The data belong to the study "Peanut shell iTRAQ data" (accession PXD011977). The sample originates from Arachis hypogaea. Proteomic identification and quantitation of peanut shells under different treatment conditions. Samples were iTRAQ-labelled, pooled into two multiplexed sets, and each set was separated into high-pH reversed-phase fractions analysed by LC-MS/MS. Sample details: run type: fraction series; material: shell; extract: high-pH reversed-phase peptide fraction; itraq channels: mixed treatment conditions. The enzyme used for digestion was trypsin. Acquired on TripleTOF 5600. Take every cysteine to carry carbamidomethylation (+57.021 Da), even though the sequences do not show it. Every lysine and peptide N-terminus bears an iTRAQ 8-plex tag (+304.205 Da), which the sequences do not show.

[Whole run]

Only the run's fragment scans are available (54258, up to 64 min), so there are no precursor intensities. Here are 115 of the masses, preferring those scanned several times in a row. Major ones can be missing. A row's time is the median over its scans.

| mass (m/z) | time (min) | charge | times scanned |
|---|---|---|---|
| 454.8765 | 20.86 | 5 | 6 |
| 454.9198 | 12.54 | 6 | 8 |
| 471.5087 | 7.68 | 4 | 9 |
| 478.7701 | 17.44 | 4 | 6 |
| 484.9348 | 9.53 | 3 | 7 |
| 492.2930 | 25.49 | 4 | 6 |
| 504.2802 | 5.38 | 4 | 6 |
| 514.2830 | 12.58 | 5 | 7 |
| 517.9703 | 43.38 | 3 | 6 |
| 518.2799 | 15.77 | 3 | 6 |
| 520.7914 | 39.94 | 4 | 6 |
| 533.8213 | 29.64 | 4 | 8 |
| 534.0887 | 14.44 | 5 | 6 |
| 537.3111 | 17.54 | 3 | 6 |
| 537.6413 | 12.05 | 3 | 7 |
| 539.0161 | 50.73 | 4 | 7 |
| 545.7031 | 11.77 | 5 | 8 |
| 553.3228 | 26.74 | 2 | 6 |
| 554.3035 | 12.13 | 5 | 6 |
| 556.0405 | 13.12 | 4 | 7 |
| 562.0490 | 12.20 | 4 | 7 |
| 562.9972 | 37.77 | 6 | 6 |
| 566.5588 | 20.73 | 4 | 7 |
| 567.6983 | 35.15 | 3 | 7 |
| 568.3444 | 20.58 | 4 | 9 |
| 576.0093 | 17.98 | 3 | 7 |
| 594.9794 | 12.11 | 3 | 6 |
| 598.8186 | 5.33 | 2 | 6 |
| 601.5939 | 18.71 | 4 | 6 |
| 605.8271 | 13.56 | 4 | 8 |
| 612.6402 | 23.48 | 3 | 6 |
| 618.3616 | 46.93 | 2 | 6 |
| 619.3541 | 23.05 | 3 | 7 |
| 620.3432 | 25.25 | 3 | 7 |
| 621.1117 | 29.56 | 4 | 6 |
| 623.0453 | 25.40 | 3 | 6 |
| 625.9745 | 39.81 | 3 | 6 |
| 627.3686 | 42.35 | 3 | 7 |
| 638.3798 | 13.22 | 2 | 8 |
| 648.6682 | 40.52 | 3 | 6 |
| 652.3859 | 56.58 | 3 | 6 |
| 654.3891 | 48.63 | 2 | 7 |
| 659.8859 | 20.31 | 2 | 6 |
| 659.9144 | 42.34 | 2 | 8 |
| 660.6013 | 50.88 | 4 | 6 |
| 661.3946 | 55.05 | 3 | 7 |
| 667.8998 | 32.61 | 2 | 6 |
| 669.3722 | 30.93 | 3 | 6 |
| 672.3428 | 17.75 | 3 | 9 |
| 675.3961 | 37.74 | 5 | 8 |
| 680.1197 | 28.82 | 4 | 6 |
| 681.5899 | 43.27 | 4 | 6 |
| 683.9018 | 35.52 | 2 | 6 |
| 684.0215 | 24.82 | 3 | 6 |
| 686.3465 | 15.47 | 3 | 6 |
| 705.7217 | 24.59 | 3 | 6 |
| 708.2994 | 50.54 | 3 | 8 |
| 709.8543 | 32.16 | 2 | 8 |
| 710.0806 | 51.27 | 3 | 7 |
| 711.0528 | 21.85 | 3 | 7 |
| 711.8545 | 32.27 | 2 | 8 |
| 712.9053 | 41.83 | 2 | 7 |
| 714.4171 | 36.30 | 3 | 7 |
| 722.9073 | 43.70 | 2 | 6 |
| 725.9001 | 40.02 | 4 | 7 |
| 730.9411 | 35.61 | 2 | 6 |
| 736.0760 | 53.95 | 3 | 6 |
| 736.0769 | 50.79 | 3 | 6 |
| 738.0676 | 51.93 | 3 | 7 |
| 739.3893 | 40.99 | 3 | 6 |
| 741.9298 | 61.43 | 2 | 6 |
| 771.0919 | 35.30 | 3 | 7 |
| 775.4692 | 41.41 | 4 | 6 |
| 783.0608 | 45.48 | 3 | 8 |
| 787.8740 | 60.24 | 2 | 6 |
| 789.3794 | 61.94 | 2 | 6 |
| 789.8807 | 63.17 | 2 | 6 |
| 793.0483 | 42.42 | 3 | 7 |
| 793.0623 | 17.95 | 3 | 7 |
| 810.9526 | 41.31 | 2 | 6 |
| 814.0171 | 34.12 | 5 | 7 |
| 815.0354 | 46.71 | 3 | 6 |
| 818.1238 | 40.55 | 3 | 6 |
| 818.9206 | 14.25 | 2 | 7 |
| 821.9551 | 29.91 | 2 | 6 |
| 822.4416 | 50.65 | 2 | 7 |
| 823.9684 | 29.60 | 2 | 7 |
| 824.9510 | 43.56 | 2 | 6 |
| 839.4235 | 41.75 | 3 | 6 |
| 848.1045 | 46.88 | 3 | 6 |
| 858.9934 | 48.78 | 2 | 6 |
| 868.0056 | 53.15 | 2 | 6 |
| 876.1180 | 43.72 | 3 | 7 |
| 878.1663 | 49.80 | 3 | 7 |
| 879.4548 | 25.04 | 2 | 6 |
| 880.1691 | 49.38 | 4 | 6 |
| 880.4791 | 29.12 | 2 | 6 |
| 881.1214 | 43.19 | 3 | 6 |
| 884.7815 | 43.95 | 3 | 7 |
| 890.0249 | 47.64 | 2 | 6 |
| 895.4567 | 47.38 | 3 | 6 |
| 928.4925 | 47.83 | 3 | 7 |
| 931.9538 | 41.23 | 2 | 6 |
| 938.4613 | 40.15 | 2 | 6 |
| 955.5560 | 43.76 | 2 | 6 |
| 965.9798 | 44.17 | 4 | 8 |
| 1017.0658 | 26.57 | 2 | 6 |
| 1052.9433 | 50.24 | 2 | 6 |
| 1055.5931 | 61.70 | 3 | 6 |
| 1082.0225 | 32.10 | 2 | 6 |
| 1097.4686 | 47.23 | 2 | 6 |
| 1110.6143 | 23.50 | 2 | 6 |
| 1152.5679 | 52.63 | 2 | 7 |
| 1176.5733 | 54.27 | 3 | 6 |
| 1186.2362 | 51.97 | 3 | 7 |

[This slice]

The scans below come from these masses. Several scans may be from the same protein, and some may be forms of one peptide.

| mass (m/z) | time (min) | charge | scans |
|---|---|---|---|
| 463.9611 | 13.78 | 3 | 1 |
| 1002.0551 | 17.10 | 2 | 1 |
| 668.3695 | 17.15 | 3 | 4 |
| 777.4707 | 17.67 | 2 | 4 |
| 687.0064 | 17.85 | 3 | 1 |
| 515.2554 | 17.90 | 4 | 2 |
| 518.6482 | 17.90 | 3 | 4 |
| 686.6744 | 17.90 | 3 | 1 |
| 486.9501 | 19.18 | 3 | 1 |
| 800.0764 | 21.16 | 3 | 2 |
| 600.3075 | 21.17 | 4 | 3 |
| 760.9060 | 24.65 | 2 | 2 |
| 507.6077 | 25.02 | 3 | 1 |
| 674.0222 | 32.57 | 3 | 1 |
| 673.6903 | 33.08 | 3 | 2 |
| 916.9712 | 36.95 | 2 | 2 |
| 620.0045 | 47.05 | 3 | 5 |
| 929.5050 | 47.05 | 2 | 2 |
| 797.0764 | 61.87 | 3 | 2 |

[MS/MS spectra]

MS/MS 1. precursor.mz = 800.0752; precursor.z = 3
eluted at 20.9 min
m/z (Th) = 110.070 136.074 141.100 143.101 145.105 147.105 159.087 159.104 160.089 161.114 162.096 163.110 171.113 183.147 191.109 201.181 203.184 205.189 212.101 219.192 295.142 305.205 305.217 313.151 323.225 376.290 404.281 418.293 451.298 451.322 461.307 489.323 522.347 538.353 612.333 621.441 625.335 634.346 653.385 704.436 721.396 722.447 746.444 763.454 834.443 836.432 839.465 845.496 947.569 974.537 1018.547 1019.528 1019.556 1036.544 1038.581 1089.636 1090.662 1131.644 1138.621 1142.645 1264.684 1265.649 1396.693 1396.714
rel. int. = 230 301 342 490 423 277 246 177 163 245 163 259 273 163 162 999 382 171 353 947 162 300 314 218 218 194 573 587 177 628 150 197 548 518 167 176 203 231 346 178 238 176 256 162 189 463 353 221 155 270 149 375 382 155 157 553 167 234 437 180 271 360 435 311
Interpretation: RVESEGGFTEYWDSK
ID confidence: firm, 99%
Fragment matches: 136.074 Y immonium | 305.217 tag ion | 451.322 y1 | 461.307 b1 | 538.353 y2 | 625.335 b9-H2O^2 | 634.346 b9^2 | 653.385 y3 | 839.465 y4 | 1019.556 b7 | 1396.693 b10

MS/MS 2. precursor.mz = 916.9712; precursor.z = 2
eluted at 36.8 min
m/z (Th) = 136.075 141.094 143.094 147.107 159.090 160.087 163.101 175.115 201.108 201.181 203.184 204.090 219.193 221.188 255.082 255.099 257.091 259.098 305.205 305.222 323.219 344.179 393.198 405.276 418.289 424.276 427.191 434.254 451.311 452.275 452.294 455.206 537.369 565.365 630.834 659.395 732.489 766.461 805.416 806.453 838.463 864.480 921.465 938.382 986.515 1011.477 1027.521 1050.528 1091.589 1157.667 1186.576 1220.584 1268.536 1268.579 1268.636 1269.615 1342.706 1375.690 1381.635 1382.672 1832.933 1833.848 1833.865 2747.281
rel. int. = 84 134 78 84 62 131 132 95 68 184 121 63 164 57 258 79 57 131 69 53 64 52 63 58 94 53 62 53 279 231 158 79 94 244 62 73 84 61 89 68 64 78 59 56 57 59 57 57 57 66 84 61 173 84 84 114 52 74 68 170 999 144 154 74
Interpretation: FLPCYQVVESMR
ID confidence: good, 90%
Fragment matches: 136.075 Y immonium | 175.115 y1 | 393.198 y3 | 424.276 a1 | 452.275 b1 | 537.369 a2 | 565.365 b2 | 1011.477 y8 | 1268.579 y10 | 1381.635 y11 | 1832.933 precursor

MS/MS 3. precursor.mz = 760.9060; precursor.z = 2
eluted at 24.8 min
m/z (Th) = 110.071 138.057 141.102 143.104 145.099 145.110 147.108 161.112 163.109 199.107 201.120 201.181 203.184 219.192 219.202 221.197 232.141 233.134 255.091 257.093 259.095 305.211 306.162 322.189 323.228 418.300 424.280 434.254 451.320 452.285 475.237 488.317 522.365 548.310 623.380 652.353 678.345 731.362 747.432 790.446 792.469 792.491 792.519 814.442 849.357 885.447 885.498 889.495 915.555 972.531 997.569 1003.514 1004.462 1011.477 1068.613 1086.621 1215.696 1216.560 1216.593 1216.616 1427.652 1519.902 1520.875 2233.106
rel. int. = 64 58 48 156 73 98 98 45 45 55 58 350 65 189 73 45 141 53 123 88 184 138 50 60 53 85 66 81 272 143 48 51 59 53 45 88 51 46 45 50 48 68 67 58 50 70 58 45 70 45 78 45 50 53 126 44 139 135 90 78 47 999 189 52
Interpretation: GWIEVVGEN(deam)GR
ID confidence: speculative, 35%
Not ruled out: another sequence or form - fair, 65%
Fragment matches: 232.141 y2 | 305.211 tag ion | 548.310 b2 | 731.362 y7 | 790.446 b4 | 889.495 b5

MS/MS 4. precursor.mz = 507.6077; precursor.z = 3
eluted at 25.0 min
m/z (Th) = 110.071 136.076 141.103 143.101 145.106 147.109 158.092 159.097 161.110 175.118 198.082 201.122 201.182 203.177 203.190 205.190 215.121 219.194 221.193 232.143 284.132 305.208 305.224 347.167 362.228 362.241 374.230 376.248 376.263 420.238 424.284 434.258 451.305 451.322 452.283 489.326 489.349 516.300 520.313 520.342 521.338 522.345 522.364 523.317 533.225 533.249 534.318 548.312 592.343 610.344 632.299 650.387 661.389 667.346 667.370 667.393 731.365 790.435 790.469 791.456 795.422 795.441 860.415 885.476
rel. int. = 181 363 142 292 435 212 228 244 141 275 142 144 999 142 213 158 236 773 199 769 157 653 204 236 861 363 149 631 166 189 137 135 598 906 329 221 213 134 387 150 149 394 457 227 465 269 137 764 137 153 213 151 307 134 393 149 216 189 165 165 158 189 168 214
Interpretation: GWIEVVGEN(deam)GR
ID confidence: firm, 99%
Fragment matches: 158.092 y1-NH3 | 175.118 y1 | 232.143 y2 | 347.167 y3 | 362.228 b1 | 520.313 a2 | 533.225 y5 | 548.312 b2 | 632.299 y6 | 661.389 b3 | 731.365 y7 | 790.435 b4 | 860.415 y8

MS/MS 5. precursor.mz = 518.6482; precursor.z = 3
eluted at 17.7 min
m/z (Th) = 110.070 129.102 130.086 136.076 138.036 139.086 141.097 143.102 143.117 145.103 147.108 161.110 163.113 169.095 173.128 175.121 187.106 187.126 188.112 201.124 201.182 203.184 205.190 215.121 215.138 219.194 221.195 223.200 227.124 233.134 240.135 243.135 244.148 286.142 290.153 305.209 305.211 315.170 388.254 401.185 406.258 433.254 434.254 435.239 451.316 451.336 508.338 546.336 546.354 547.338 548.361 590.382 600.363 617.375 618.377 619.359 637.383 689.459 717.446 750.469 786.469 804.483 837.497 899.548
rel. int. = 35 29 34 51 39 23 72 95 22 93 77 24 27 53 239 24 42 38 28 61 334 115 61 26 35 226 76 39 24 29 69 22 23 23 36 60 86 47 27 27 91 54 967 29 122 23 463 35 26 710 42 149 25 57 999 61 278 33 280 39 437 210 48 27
Interpretation: ELAVSIEGK
ID confidence: firm, 99%
Fragment matches: 169.095 internal-VS-H2O | 173.128 internal-SI-CO | 187.106 internal-VS | 201.124 internal-SI | 215.138 internal-IE-CO | 243.135 internal-IE | 305.211 tag ion | 406.258 a1 | 434.254 b1 | 451.316 y1 | 508.338 y2 | 547.338 b2 | 590.382 a3 | 600.363 b3-H2O | 618.377 b3 | 637.383 y3 | 717.446 b4 | 750.469 y4 | 786.469 b5-H2O | 804.483 b5 | 837.497 y5 | 899.548 b6-H2O

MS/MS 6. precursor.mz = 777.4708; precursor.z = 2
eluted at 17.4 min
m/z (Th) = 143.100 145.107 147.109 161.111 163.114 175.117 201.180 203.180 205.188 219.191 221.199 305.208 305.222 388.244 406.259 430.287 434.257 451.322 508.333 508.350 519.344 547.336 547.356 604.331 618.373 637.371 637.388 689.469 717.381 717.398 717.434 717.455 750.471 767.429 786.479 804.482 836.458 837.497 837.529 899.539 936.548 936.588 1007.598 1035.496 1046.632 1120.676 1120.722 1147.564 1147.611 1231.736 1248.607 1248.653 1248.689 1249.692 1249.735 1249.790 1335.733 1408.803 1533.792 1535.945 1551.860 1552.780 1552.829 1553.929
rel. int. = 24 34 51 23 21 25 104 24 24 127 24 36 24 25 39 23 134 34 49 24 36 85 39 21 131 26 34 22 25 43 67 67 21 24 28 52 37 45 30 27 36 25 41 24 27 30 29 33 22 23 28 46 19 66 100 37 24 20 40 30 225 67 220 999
Same neutral mass as scan 5, in a different charge state and at about the same time. Shared peaks include scan 5's b3, b4, b5, y1, y2, y3, y4 and y5.
Interpretation: ELAVSIEGK
ID confidence: firm, 99%
Fragment matches: 406.259 a1 | 434.257 b1 | 451.322 y1 | 508.333 y2 | 519.344 a2 | 547.336 b2 | 618.373 b3 | 637.388 y3 | 717.455 b4 | 750.471 y4 | 786.479 b5-H2O | 804.482 b5 | 837.497 y5 | 899.539 b6-H2O | 1007.598 y7 | 1120.676 y8 | 1553.929 precursor

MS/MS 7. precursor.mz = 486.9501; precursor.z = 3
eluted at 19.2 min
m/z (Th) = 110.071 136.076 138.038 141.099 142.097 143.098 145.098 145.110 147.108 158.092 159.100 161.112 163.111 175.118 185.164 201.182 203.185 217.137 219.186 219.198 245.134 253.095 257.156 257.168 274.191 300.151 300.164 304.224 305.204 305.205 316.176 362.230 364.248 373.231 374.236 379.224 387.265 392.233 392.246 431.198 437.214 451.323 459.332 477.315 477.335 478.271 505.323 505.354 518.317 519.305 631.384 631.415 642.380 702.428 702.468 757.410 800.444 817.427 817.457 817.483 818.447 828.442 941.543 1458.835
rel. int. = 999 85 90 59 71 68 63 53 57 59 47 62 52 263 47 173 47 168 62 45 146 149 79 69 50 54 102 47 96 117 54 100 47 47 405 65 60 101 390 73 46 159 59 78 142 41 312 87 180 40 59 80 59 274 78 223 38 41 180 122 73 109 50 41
Interpretation: SLHDAIMIVR
ID confidence: firm, 99%
Fragment matches: 110.071 H immonium | 158.092 y1-NH3 | 175.118 y1 | 257.156 y2-NH3 | 274.191 y2 | 364.248 a1 | 387.265 y3 | 392.246 b1 | 437.214 internal-LHDA | 477.335 a2 | 505.323 b2 | 518.317 y4 | 631.384 y5 | 642.380 b3 | 702.428 y6 | 757.410 b4 | 800.444 y7-NH3 | 817.457 y7 | 828.442 b5 | 941.543 b6 | 1458.835 precursor

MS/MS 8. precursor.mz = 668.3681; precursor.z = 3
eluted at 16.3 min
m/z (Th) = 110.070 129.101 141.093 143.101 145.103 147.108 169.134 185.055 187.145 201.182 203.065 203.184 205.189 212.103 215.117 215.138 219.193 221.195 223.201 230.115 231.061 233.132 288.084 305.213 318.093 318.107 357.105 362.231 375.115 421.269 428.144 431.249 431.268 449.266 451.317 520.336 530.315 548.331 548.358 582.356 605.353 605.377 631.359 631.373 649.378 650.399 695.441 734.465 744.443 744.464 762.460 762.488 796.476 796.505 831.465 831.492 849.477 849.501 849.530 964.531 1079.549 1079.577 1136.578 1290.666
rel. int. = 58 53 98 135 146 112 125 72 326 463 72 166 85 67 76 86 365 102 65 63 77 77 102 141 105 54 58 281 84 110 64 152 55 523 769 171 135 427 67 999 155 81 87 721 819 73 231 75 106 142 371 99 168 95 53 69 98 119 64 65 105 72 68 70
Interpretation: GSVTISN(deam)DGATIMK
ID confidence: firm, 98%
Fragment matches: 185.055 internal-SN(deam)-H2O | 187.145 internal-TI-CO | 203.065 internal-SN(deam) | 212.103 internal-GAT-H2O | 215.138 internal-TI | 230.115 internal-GAT | 231.061 internal-N(deam)D | 288.084 internal-N(deam)DG | 305.213 tag ion | 318.093 internal-SN(deam)D | 362.231 b1 | 375.115 internal-SN(deam)DG | 421.269 a2 | 431.249 b2-H2O | 449.266 b2 | 451.317 y1 | 520.336 a3 | 530.315 b3-H2O | 548.331 b3 | 582.356 y2 | 631.373 b4-H2O | 649.378 b4 | 695.441 y3 | 734.465 a5 | 744.464 b5-H2O | 762.460 b5 | 796.505 y4 | 831.492 b6-H2O | 849.501 b6 | 849.530 y5-H2O | 964.531 b7 | 1079.549 b8 | 1136.578 b9 | 1290.666 b11-H2O

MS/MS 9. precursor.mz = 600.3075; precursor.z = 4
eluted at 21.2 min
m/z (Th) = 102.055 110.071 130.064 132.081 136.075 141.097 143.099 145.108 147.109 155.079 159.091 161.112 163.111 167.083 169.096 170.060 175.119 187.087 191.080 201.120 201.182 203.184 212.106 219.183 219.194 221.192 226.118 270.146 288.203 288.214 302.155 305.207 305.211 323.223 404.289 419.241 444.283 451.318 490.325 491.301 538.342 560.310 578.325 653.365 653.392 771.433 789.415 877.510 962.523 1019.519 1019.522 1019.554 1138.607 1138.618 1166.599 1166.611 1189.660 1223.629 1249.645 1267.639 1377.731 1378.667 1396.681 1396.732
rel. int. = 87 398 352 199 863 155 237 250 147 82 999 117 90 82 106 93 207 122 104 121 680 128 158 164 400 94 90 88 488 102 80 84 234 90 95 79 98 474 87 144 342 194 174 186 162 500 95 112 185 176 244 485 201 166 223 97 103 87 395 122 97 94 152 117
Same neutral mass as scan 1, at another charge and at about the same time. Shared peaks include scan 1's b7, b10, y1 and y2.
Interpretation: RVESEGGFTEYWDSK
ID confidence: firm, 99%
Fragment matches: 102.055 E immonium | 136.075 Y immonium | 159.091 W immonium | 305.211 tag ion | 451.318 y1 | 538.342 y2 | 653.365 y3 | 962.523 b6 | 1019.554 b7 | 1138.607 a8 | 1166.611 b8 | 1249.645 b9-H2O | 1267.639 b9 | 1378.667 b10-H2O | 1396.681 b10

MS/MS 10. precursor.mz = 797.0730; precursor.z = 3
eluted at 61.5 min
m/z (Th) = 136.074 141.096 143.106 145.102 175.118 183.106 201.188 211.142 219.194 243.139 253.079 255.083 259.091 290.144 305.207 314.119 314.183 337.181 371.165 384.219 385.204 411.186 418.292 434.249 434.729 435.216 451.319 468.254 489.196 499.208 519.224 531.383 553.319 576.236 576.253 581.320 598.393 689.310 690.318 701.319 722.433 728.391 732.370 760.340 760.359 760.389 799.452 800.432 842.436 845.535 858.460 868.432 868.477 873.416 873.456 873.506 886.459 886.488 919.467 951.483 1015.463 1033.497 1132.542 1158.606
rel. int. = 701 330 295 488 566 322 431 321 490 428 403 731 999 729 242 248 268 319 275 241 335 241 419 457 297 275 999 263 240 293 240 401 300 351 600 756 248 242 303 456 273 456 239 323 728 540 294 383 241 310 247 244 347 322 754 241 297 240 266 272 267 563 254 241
Interpretation: EFFASM(ox)VVDAVIAIGNDDR
ID confidence: firm, 99%
Fragment matches: 175.118 y1 | 290.144 y2 | 434.249 b1 | 519.224 y4 | 553.319 a2 | 576.236 y5 | 581.320 b2 | 689.310 y6 | 728.391 b3 | 760.359 y7 | 858.460 a5 | 873.456 y8 | 886.459 b5 | 1033.497 b6

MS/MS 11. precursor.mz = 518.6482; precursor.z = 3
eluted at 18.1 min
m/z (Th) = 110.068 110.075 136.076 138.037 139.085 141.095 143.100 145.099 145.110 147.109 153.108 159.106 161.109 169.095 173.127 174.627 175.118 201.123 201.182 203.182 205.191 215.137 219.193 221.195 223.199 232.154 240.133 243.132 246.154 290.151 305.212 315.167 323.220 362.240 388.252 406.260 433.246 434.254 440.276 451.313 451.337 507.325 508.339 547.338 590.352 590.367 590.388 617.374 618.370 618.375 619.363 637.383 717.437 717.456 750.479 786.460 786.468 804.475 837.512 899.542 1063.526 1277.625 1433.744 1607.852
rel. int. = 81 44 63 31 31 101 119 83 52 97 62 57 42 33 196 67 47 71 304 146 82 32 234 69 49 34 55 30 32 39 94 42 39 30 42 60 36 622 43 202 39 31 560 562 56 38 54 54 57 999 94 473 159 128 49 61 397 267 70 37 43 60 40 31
The same precursor as scan 5 and at about the same time. The peaks in common include scan 5's b1, b2, b3, b4, b5, y1, y2 and y3.
Interpretation: ELAVSIEGK
ID confidence: firm, 99%
Fragment matches: 173.127 internal-SI-CO | 201.123 internal-SI | 215.137 internal-IE-CO | 243.132 internal-IE | 305.212 tag ion | 406.260 a1 | 434.254 b1 | 451.313 y1 | 508.339 y2 | 547.338 b2 | 590.388 a3 | 618.375 b3 | 619.363 y3-H2O | 637.383 y3 | 717.437 b4 | 786.468 b5-H2O | 804.475 b5 | 899.542 b6-H2O

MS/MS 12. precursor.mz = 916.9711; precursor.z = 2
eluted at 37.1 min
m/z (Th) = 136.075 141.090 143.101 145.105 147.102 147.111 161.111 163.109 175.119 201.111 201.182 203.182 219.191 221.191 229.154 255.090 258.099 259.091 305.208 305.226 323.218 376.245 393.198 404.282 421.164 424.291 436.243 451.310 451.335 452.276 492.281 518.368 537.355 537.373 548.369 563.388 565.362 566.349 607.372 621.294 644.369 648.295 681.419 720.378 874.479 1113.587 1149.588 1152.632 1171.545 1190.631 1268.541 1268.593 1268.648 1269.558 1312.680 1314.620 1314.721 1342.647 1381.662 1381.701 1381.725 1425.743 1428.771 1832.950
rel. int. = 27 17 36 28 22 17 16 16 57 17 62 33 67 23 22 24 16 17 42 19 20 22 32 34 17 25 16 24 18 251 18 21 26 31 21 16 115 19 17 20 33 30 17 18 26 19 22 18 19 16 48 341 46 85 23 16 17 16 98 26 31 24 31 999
Same precursor as scan 2 and at about the same time. The peaks in common include that scan's b1, b2, y1, y3, y10 and y11.
Interpretation: FLPCYQVVESMR
ID confidence: firm, 99%
Fragment matches: 136.075 Y immonium | 175.119 y1 | 393.198 y3 | 424.291 a1 | 452.276 b1 | 537.373 a2 | 565.362 b2 | 621.294 y5 | 720.378 y6 | 1113.587 b6 | 1171.545 y9 | 1268.593 y10 | 1381.662 y11 | 1832.950 precursor

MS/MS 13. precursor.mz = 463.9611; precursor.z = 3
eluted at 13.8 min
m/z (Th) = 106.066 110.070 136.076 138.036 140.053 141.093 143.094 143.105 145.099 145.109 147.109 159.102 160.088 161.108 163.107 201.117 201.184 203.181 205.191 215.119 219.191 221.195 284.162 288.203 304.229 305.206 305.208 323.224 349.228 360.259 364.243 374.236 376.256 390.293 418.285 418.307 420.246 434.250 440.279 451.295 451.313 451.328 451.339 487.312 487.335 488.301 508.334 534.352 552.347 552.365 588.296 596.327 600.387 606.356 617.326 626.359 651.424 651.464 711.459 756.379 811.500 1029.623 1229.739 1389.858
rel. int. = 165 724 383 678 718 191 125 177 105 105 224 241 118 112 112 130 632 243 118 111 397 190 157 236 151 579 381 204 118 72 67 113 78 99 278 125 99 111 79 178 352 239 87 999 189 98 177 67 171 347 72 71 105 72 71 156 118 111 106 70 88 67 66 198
Interpretation: SPHLVTK
ID confidence: firm, 98%
Fragment matches: 110.070 H immonium | 364.243 a1 | 451.295 y5^2 | 451.313 y1 | 534.352 y2-H2O | 552.365 y2 | 626.359 b3 | 651.424 y3 | 1389.858 precursor

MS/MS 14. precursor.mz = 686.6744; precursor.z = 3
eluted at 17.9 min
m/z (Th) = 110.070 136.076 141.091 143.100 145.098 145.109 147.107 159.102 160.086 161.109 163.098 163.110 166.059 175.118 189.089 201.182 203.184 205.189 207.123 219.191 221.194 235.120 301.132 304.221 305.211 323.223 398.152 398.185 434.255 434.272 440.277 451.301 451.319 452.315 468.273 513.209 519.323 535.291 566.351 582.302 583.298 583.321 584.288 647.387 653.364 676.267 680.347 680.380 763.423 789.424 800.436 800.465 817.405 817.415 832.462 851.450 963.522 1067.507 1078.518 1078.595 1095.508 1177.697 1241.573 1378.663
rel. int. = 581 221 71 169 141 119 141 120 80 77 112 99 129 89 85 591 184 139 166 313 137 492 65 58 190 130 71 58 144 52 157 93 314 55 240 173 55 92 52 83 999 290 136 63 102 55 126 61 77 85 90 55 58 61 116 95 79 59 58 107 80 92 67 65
Interpretation: YDPHYDYFSDK
ID confidence: firm, 99%
Fragment matches: 110.070 H immonium | 136.076 Y immonium | 305.211 tag ion | 398.185 internal-PHY | 440.277 a1 | 451.319 y1 | 468.273 b1 | 513.209 internal-DPHY | 566.351 y2 | 583.298 b2 | 680.347 b3 | 789.424 a4 | 800.436 y4 | 817.415 b4 | 963.522 y5 | 1067.507 a6 | 1078.518 y6 | 1095.508 b6 | 1378.663 y8

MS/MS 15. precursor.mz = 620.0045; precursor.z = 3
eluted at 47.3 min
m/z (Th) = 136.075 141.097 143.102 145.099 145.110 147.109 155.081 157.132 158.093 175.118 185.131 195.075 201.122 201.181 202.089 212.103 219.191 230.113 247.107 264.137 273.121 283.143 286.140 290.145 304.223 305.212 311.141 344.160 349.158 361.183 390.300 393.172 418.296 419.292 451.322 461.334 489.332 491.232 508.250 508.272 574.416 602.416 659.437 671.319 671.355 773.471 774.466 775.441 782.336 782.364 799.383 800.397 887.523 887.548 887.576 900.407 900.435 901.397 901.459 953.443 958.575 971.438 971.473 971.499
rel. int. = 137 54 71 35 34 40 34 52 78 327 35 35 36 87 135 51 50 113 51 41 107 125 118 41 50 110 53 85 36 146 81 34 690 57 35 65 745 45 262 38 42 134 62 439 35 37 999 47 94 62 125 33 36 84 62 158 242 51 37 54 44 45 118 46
Interpretation: LAIGDLATQYFADR
ID confidence: firm, 99%
Fragment matches: 136.075 Y immonium | 158.093 y1-NH3 | 175.118 y1 | 212.103 internal-TQ-H2O | 230.113 internal-TQ | 273.121 y2-NH3 | 286.140 internal-IGD | 290.145 y2 | 305.212 tag ion | 344.160 y3-NH3 | 361.183 y3 | 390.300 a1 | 418.296 b1 | 461.334 a2 | 489.332 b2 | 508.250 y4 | 574.416 a3 | 602.416 b3 | 659.437 b4 | 671.319 y5 | 774.466 b5 | 887.548 b6 | 953.443 y8-H2O

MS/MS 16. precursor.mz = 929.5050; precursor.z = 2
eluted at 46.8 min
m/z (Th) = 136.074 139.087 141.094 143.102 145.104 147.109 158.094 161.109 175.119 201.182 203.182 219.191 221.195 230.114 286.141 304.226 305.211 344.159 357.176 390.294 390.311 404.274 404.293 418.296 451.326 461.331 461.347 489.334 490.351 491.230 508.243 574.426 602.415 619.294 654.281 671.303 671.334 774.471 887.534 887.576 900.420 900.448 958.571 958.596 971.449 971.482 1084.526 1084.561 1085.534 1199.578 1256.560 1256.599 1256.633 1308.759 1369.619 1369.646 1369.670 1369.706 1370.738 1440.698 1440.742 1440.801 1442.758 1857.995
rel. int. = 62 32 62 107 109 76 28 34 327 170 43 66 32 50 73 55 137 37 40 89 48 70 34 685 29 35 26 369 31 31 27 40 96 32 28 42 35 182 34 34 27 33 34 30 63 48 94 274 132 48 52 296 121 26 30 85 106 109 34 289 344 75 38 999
The same neutral mass as scan 15, at another charge. Shared peaks include that scan's b1, b2, b3, b5, b6, y1, y4 and y5.
Interpretation: LAIGDLATQYFADR
ID confidence: firm, 99%
Fragment matches: 136.074 Y immonium | 158.094 y1-NH3 | 175.119 y1 | 230.114 internal-TQ | 286.141 internal-IGD | 305.211 tag ion | 344.159 y3-NH3 | 357.176 internal-AIGD | 390.294 a1 | 418.296 b1 | 461.331 a2 | 489.334 b2 | 491.230 y4-NH3 | 508.243 y4 | 574.426 a3 | 602.415 b3 | 654.281 y5-NH3 | 671.303 y5 | 774.471 b5 | 887.534 b6 | 900.420 y7 | 958.596 b7 | 971.449 y8 | 1084.526 y9 | 1199.578 y10 | 1256.599 y11 | 1369.670 y12 | 1440.698 y13 | 1857.995 precursor

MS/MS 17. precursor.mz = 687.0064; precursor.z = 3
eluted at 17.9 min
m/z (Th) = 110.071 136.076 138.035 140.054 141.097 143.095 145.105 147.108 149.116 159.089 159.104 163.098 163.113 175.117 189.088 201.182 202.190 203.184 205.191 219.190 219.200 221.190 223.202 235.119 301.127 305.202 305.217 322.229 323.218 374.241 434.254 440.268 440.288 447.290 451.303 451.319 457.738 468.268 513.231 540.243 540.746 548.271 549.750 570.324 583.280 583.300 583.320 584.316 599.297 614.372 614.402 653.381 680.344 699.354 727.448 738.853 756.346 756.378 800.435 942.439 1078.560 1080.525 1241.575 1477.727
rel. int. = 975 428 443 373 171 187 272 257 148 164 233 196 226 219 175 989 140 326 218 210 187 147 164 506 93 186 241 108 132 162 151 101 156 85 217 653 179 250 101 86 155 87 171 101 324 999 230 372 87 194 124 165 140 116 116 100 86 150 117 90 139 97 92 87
Interpretation: YDPHYDYFSDK at M+1
ID confidence: firm, 99%
Fragment matches: 110.071 H immonium | 136.076 Y immonium | 440.288 a1 | 451.319 y1 | 468.268 b1 | 583.300 b2 | 653.381 y3 | 680.344 b3 | 800.435 y4 | 1241.575 y7

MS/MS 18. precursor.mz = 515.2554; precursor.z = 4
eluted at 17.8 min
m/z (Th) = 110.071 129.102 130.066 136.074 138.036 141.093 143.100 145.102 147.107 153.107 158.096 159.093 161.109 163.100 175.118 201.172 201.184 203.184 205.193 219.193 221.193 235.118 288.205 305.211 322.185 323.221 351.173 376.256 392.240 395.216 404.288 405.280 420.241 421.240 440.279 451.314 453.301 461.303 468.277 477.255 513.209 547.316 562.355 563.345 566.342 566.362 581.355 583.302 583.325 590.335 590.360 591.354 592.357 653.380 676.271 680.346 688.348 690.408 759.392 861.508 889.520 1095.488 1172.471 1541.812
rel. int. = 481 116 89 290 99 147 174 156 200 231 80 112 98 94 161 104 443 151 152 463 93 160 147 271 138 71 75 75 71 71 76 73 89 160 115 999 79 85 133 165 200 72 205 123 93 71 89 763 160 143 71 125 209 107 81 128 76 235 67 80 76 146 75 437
The same neutral mass as scan 14, in a different charge state and at about the same time. Shared peaks include that scan's b1, b2, b3, b6, y1 and y2.
Interpretation: YDPHYDYFSDK
ID confidence: firm, 99%
Fragment matches: 110.071 H immonium | 136.074 Y immonium | 305.211 tag ion | 440.279 a1 | 451.314 y1 | 468.277 b1 | 513.209 internal-DPHY | 566.342 y2 | 583.302 b2 | 653.380 y3 | 676.271 internal-PHYDY | 680.346 b3 | 1095.488 b6

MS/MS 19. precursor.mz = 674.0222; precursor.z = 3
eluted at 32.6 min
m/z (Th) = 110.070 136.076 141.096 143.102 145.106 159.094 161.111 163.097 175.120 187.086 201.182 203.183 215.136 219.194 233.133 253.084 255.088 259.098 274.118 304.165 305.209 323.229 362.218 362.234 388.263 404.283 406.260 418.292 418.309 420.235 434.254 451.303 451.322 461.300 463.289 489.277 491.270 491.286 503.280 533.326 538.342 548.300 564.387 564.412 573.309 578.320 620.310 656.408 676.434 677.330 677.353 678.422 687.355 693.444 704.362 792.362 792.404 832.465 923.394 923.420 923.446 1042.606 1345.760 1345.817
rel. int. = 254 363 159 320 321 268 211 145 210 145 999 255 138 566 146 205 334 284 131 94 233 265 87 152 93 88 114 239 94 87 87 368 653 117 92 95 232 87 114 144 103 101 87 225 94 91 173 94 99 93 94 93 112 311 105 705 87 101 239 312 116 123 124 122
Interpretation: GEEGN(deam)MFSGLELK
ID confidence: firm, 99%
Fragment matches: 362.234 b1 | 451.322 y1 | 463.289 a2 | 491.270 b2 | 564.412 y2 | 620.310 b3 | 677.330 b4 | 693.444 y3 | 792.362 b5 | 923.420 b6

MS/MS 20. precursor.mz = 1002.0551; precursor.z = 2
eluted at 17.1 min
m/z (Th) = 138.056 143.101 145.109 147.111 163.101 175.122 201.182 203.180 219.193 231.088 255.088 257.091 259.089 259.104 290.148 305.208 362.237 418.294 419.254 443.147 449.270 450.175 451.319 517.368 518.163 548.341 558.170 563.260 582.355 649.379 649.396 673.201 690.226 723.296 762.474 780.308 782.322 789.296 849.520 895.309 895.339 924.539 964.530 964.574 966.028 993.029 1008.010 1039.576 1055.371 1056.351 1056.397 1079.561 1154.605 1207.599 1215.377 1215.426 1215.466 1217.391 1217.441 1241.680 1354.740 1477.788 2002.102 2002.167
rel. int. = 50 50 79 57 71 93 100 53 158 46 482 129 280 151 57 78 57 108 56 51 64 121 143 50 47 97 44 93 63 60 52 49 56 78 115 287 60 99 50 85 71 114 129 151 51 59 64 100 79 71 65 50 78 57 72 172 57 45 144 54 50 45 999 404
The same neutral mass as scan 8, in a different charge state. Recurring here: scan 8's b2, b3, b4, b5, b7, b8, y1 and y2.
Interpretation: GSVTISN(deam)DGATIMK
ID confidence: firm, 99%
Fragment matches: 362.237 b1 | 449.270 b2 | 451.319 y1 | 548.341 b3 | 582.355 y2 | 649.379 b4 | 762.474 b5 | 849.520 y5-H2O | 924.539 y6 | 964.530 b7 | 993.029 precursor-H2O^2 | 1039.576 y7 | 1079.561 b8 | 1154.605 y8 | 1207.599 b10 | 1354.740 y10

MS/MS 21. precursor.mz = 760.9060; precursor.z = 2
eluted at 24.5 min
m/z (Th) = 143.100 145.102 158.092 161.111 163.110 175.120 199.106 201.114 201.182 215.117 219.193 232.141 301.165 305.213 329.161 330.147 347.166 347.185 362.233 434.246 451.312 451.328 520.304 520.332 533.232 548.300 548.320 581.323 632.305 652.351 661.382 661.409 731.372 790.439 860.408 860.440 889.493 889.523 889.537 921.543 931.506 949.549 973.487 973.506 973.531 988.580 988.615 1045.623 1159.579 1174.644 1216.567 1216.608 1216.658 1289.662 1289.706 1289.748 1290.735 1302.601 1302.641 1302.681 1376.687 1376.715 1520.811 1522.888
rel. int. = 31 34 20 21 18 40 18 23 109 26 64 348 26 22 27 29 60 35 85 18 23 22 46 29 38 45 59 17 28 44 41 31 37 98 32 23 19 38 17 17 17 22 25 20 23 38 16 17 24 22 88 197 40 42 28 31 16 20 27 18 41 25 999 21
The same neutral mass as scan 4, in a different charge state. Shared peaks include scan 4's b4, y1, y2, y3, y5, y6, y7 and y8.
Interpretation: GWIEVVGEN(deam)GR
ID confidence: firm, 99%
Fragment matches: 158.092 y1-NH3 | 175.120 y1 | 215.117 y2-NH3 | 232.141 y2 | 305.213 tag ion | 330.147 y3-NH3 | 347.166 y3 | 362.233 b1 | 533.232 y5 | 548.320 b2 | 632.305 y6 | 661.409 b3 | 731.372 y7 | 790.439 b4 | 860.408 y8 | 889.523 b5 | 973.487 y9 | 988.580 b6 | 1159.579 y10 | 1174.644 b8 | 1289.662 b9 | 1520.811 precursor

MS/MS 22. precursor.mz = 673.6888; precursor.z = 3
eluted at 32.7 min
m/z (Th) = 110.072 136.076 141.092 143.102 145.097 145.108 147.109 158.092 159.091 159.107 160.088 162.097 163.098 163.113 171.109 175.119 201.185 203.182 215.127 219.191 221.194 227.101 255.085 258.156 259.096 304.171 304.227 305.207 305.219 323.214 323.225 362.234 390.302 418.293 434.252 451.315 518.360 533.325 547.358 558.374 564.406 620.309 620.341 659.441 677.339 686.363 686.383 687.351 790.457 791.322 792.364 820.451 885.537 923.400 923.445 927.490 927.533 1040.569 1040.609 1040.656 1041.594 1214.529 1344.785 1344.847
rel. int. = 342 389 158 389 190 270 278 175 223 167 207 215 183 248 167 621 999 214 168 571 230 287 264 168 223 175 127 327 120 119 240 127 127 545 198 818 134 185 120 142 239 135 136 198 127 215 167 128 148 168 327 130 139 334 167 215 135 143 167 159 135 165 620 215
Interpretation: GEEGNMFSGLELK
ID confidence: tentative, 45%
Not ruled out: another sequence or form - tentative, 55%
Fragment matches: 362.234 b1 | 451.315 y1 | 564.406 y2 | 620.309 b3 | 677.339 b4

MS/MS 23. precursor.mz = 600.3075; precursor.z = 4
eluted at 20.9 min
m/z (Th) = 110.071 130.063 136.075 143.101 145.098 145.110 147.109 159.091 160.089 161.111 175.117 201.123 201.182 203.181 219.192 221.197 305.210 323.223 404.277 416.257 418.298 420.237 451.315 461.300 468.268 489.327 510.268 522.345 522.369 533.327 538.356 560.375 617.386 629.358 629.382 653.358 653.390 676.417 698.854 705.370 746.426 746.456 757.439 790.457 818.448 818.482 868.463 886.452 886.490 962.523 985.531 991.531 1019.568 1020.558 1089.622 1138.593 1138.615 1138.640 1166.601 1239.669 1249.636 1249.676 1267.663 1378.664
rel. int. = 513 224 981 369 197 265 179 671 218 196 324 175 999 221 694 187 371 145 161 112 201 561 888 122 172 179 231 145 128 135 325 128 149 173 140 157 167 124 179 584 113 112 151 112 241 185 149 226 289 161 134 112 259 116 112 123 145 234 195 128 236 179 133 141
The same precursor as scan 9 and at about the same time. Shared peaks include that scan's b6, b8, b9 and y1.
Interpretation: RVESEGGFTEYWDSK
ID confidence: firm, 99%
Fragment matches: 136.075 Y immonium | 159.091 W immonium | 305.210 tag ion | 420.237 y4^2 | 451.315 y1 | 510.268 b7^2 | 538.356 y2 | 560.375 b2 | 698.854 b10^2 | 962.523 b6 | 1138.615 a8 | 1166.601 b8 | 1239.669 a9 | 1249.636 b9-H2O | 1267.663 b9 | 1378.664 b10-H2O

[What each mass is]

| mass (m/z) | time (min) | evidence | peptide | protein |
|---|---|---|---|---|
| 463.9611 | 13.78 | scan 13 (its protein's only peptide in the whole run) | SPHLVTK | Uncharacterized protein (A0A445DTP4) (rests on one peptide) |
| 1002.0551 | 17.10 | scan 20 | GSVTISN(deam)DGATIMK | 3-hydroxy-3-methylglutaryl coenzyme A reductase (A0A445C4E1) |
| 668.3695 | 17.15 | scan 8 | GSVTISN(deam)DGATIMK | 3-hydroxy-3-methylglutaryl coenzyme A reductase (A0A445C4E1) |
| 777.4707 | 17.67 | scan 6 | ELAVSIEGK | 3-hydroxy-3-methylglutaryl coenzyme A reductase (A0A445C4E1) |
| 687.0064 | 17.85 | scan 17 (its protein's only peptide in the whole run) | YDPHYDYFSDK at M+1 | procollagen-proline 4-dioxygenase (A0A445ELT5) (rests on one peptide) |
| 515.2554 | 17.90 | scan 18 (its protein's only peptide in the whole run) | YDPHYDYFSDK | procollagen-proline 4-dioxygenase (A0A445ELT5) (rests on one peptide) |
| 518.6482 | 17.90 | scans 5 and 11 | ELAVSIEGK | 3-hydroxy-3-methylglutaryl coenzyme A reductase (A0A445C4E1) |
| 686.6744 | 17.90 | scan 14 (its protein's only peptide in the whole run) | YDPHYDYFSDK | procollagen-proline 4-dioxygenase (A0A445ELT5) (rests on one peptide) |
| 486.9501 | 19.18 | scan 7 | SLHDAIMIVR | 3-hydroxy-3-methylglutaryl coenzyme A reductase (A0A445C4E1) |
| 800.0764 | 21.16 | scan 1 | RVESEGGFTEYWDSK | Cupin type-1 domain-containing protein (A0A444YLR8) |
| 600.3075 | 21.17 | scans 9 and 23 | RVESEGGFTEYWDSK | Cupin type-1 domain-containing protein (A0A444YLR8) |
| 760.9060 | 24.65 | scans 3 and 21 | GWIEVVGEN(deam)GR | Cupin type-1 domain-containing protein (A0A444YLR8) |
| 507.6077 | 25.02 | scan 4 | GWIEVVGEN(deam)GR | Cupin type-1 domain-containing protein (A0A444YLR8) |
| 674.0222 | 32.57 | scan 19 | GEEGN(deam)MFSGLELK | Cupin type-1 domain-containing protein (A0A444YLR8) |
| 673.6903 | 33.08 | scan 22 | GEEGNMFSGLELK (only a guess) | Cupin type-1 domain-containing protein (A0A444YLR8), if the peptide is right |
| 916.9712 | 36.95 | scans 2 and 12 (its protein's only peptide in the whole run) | FLPCYQVVESMR | beta-aspartyl-peptidase (A0A445CWB0) (rests on one peptide) |
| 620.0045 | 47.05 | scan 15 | LAIGDLATQYFADR | 3-hydroxy-3-methylglutaryl coenzyme A reductase (A0A445C4E1) |
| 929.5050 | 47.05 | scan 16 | LAIGDLATQYFADR | 3-hydroxy-3-methylglutaryl coenzyme A reductase (A0A445C4E1) |
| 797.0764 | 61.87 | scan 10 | EFFASM(ox)VVDAVIAIGNDDR | 3-hydroxy-3-methylglutaryl coenzyme A reductase (A0A445C4E1) |

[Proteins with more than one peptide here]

- Scans 1, 4, 9, 19, 21 and 23: 3 peptides of Cupin type-1 domain-containing protein (Ahy_B06g081675, A0A444YLR8). These scans cover residues 42-56, 191-203 and 329-339 of its 435 residues. Scans 3 and 22 may belong here too.
- Scans 5, 6, 7, 8, 10, 11, 15, 16 and 20: 5 peptides of 3-hydroxy-3-methylglutaryl coenzyme A reductase (Ahy_A07g031576, A0A445C4E1). These scans cover residues 689-702, 773-781, 808-826, 928-941 and 1023-1032 of its 1195 residues.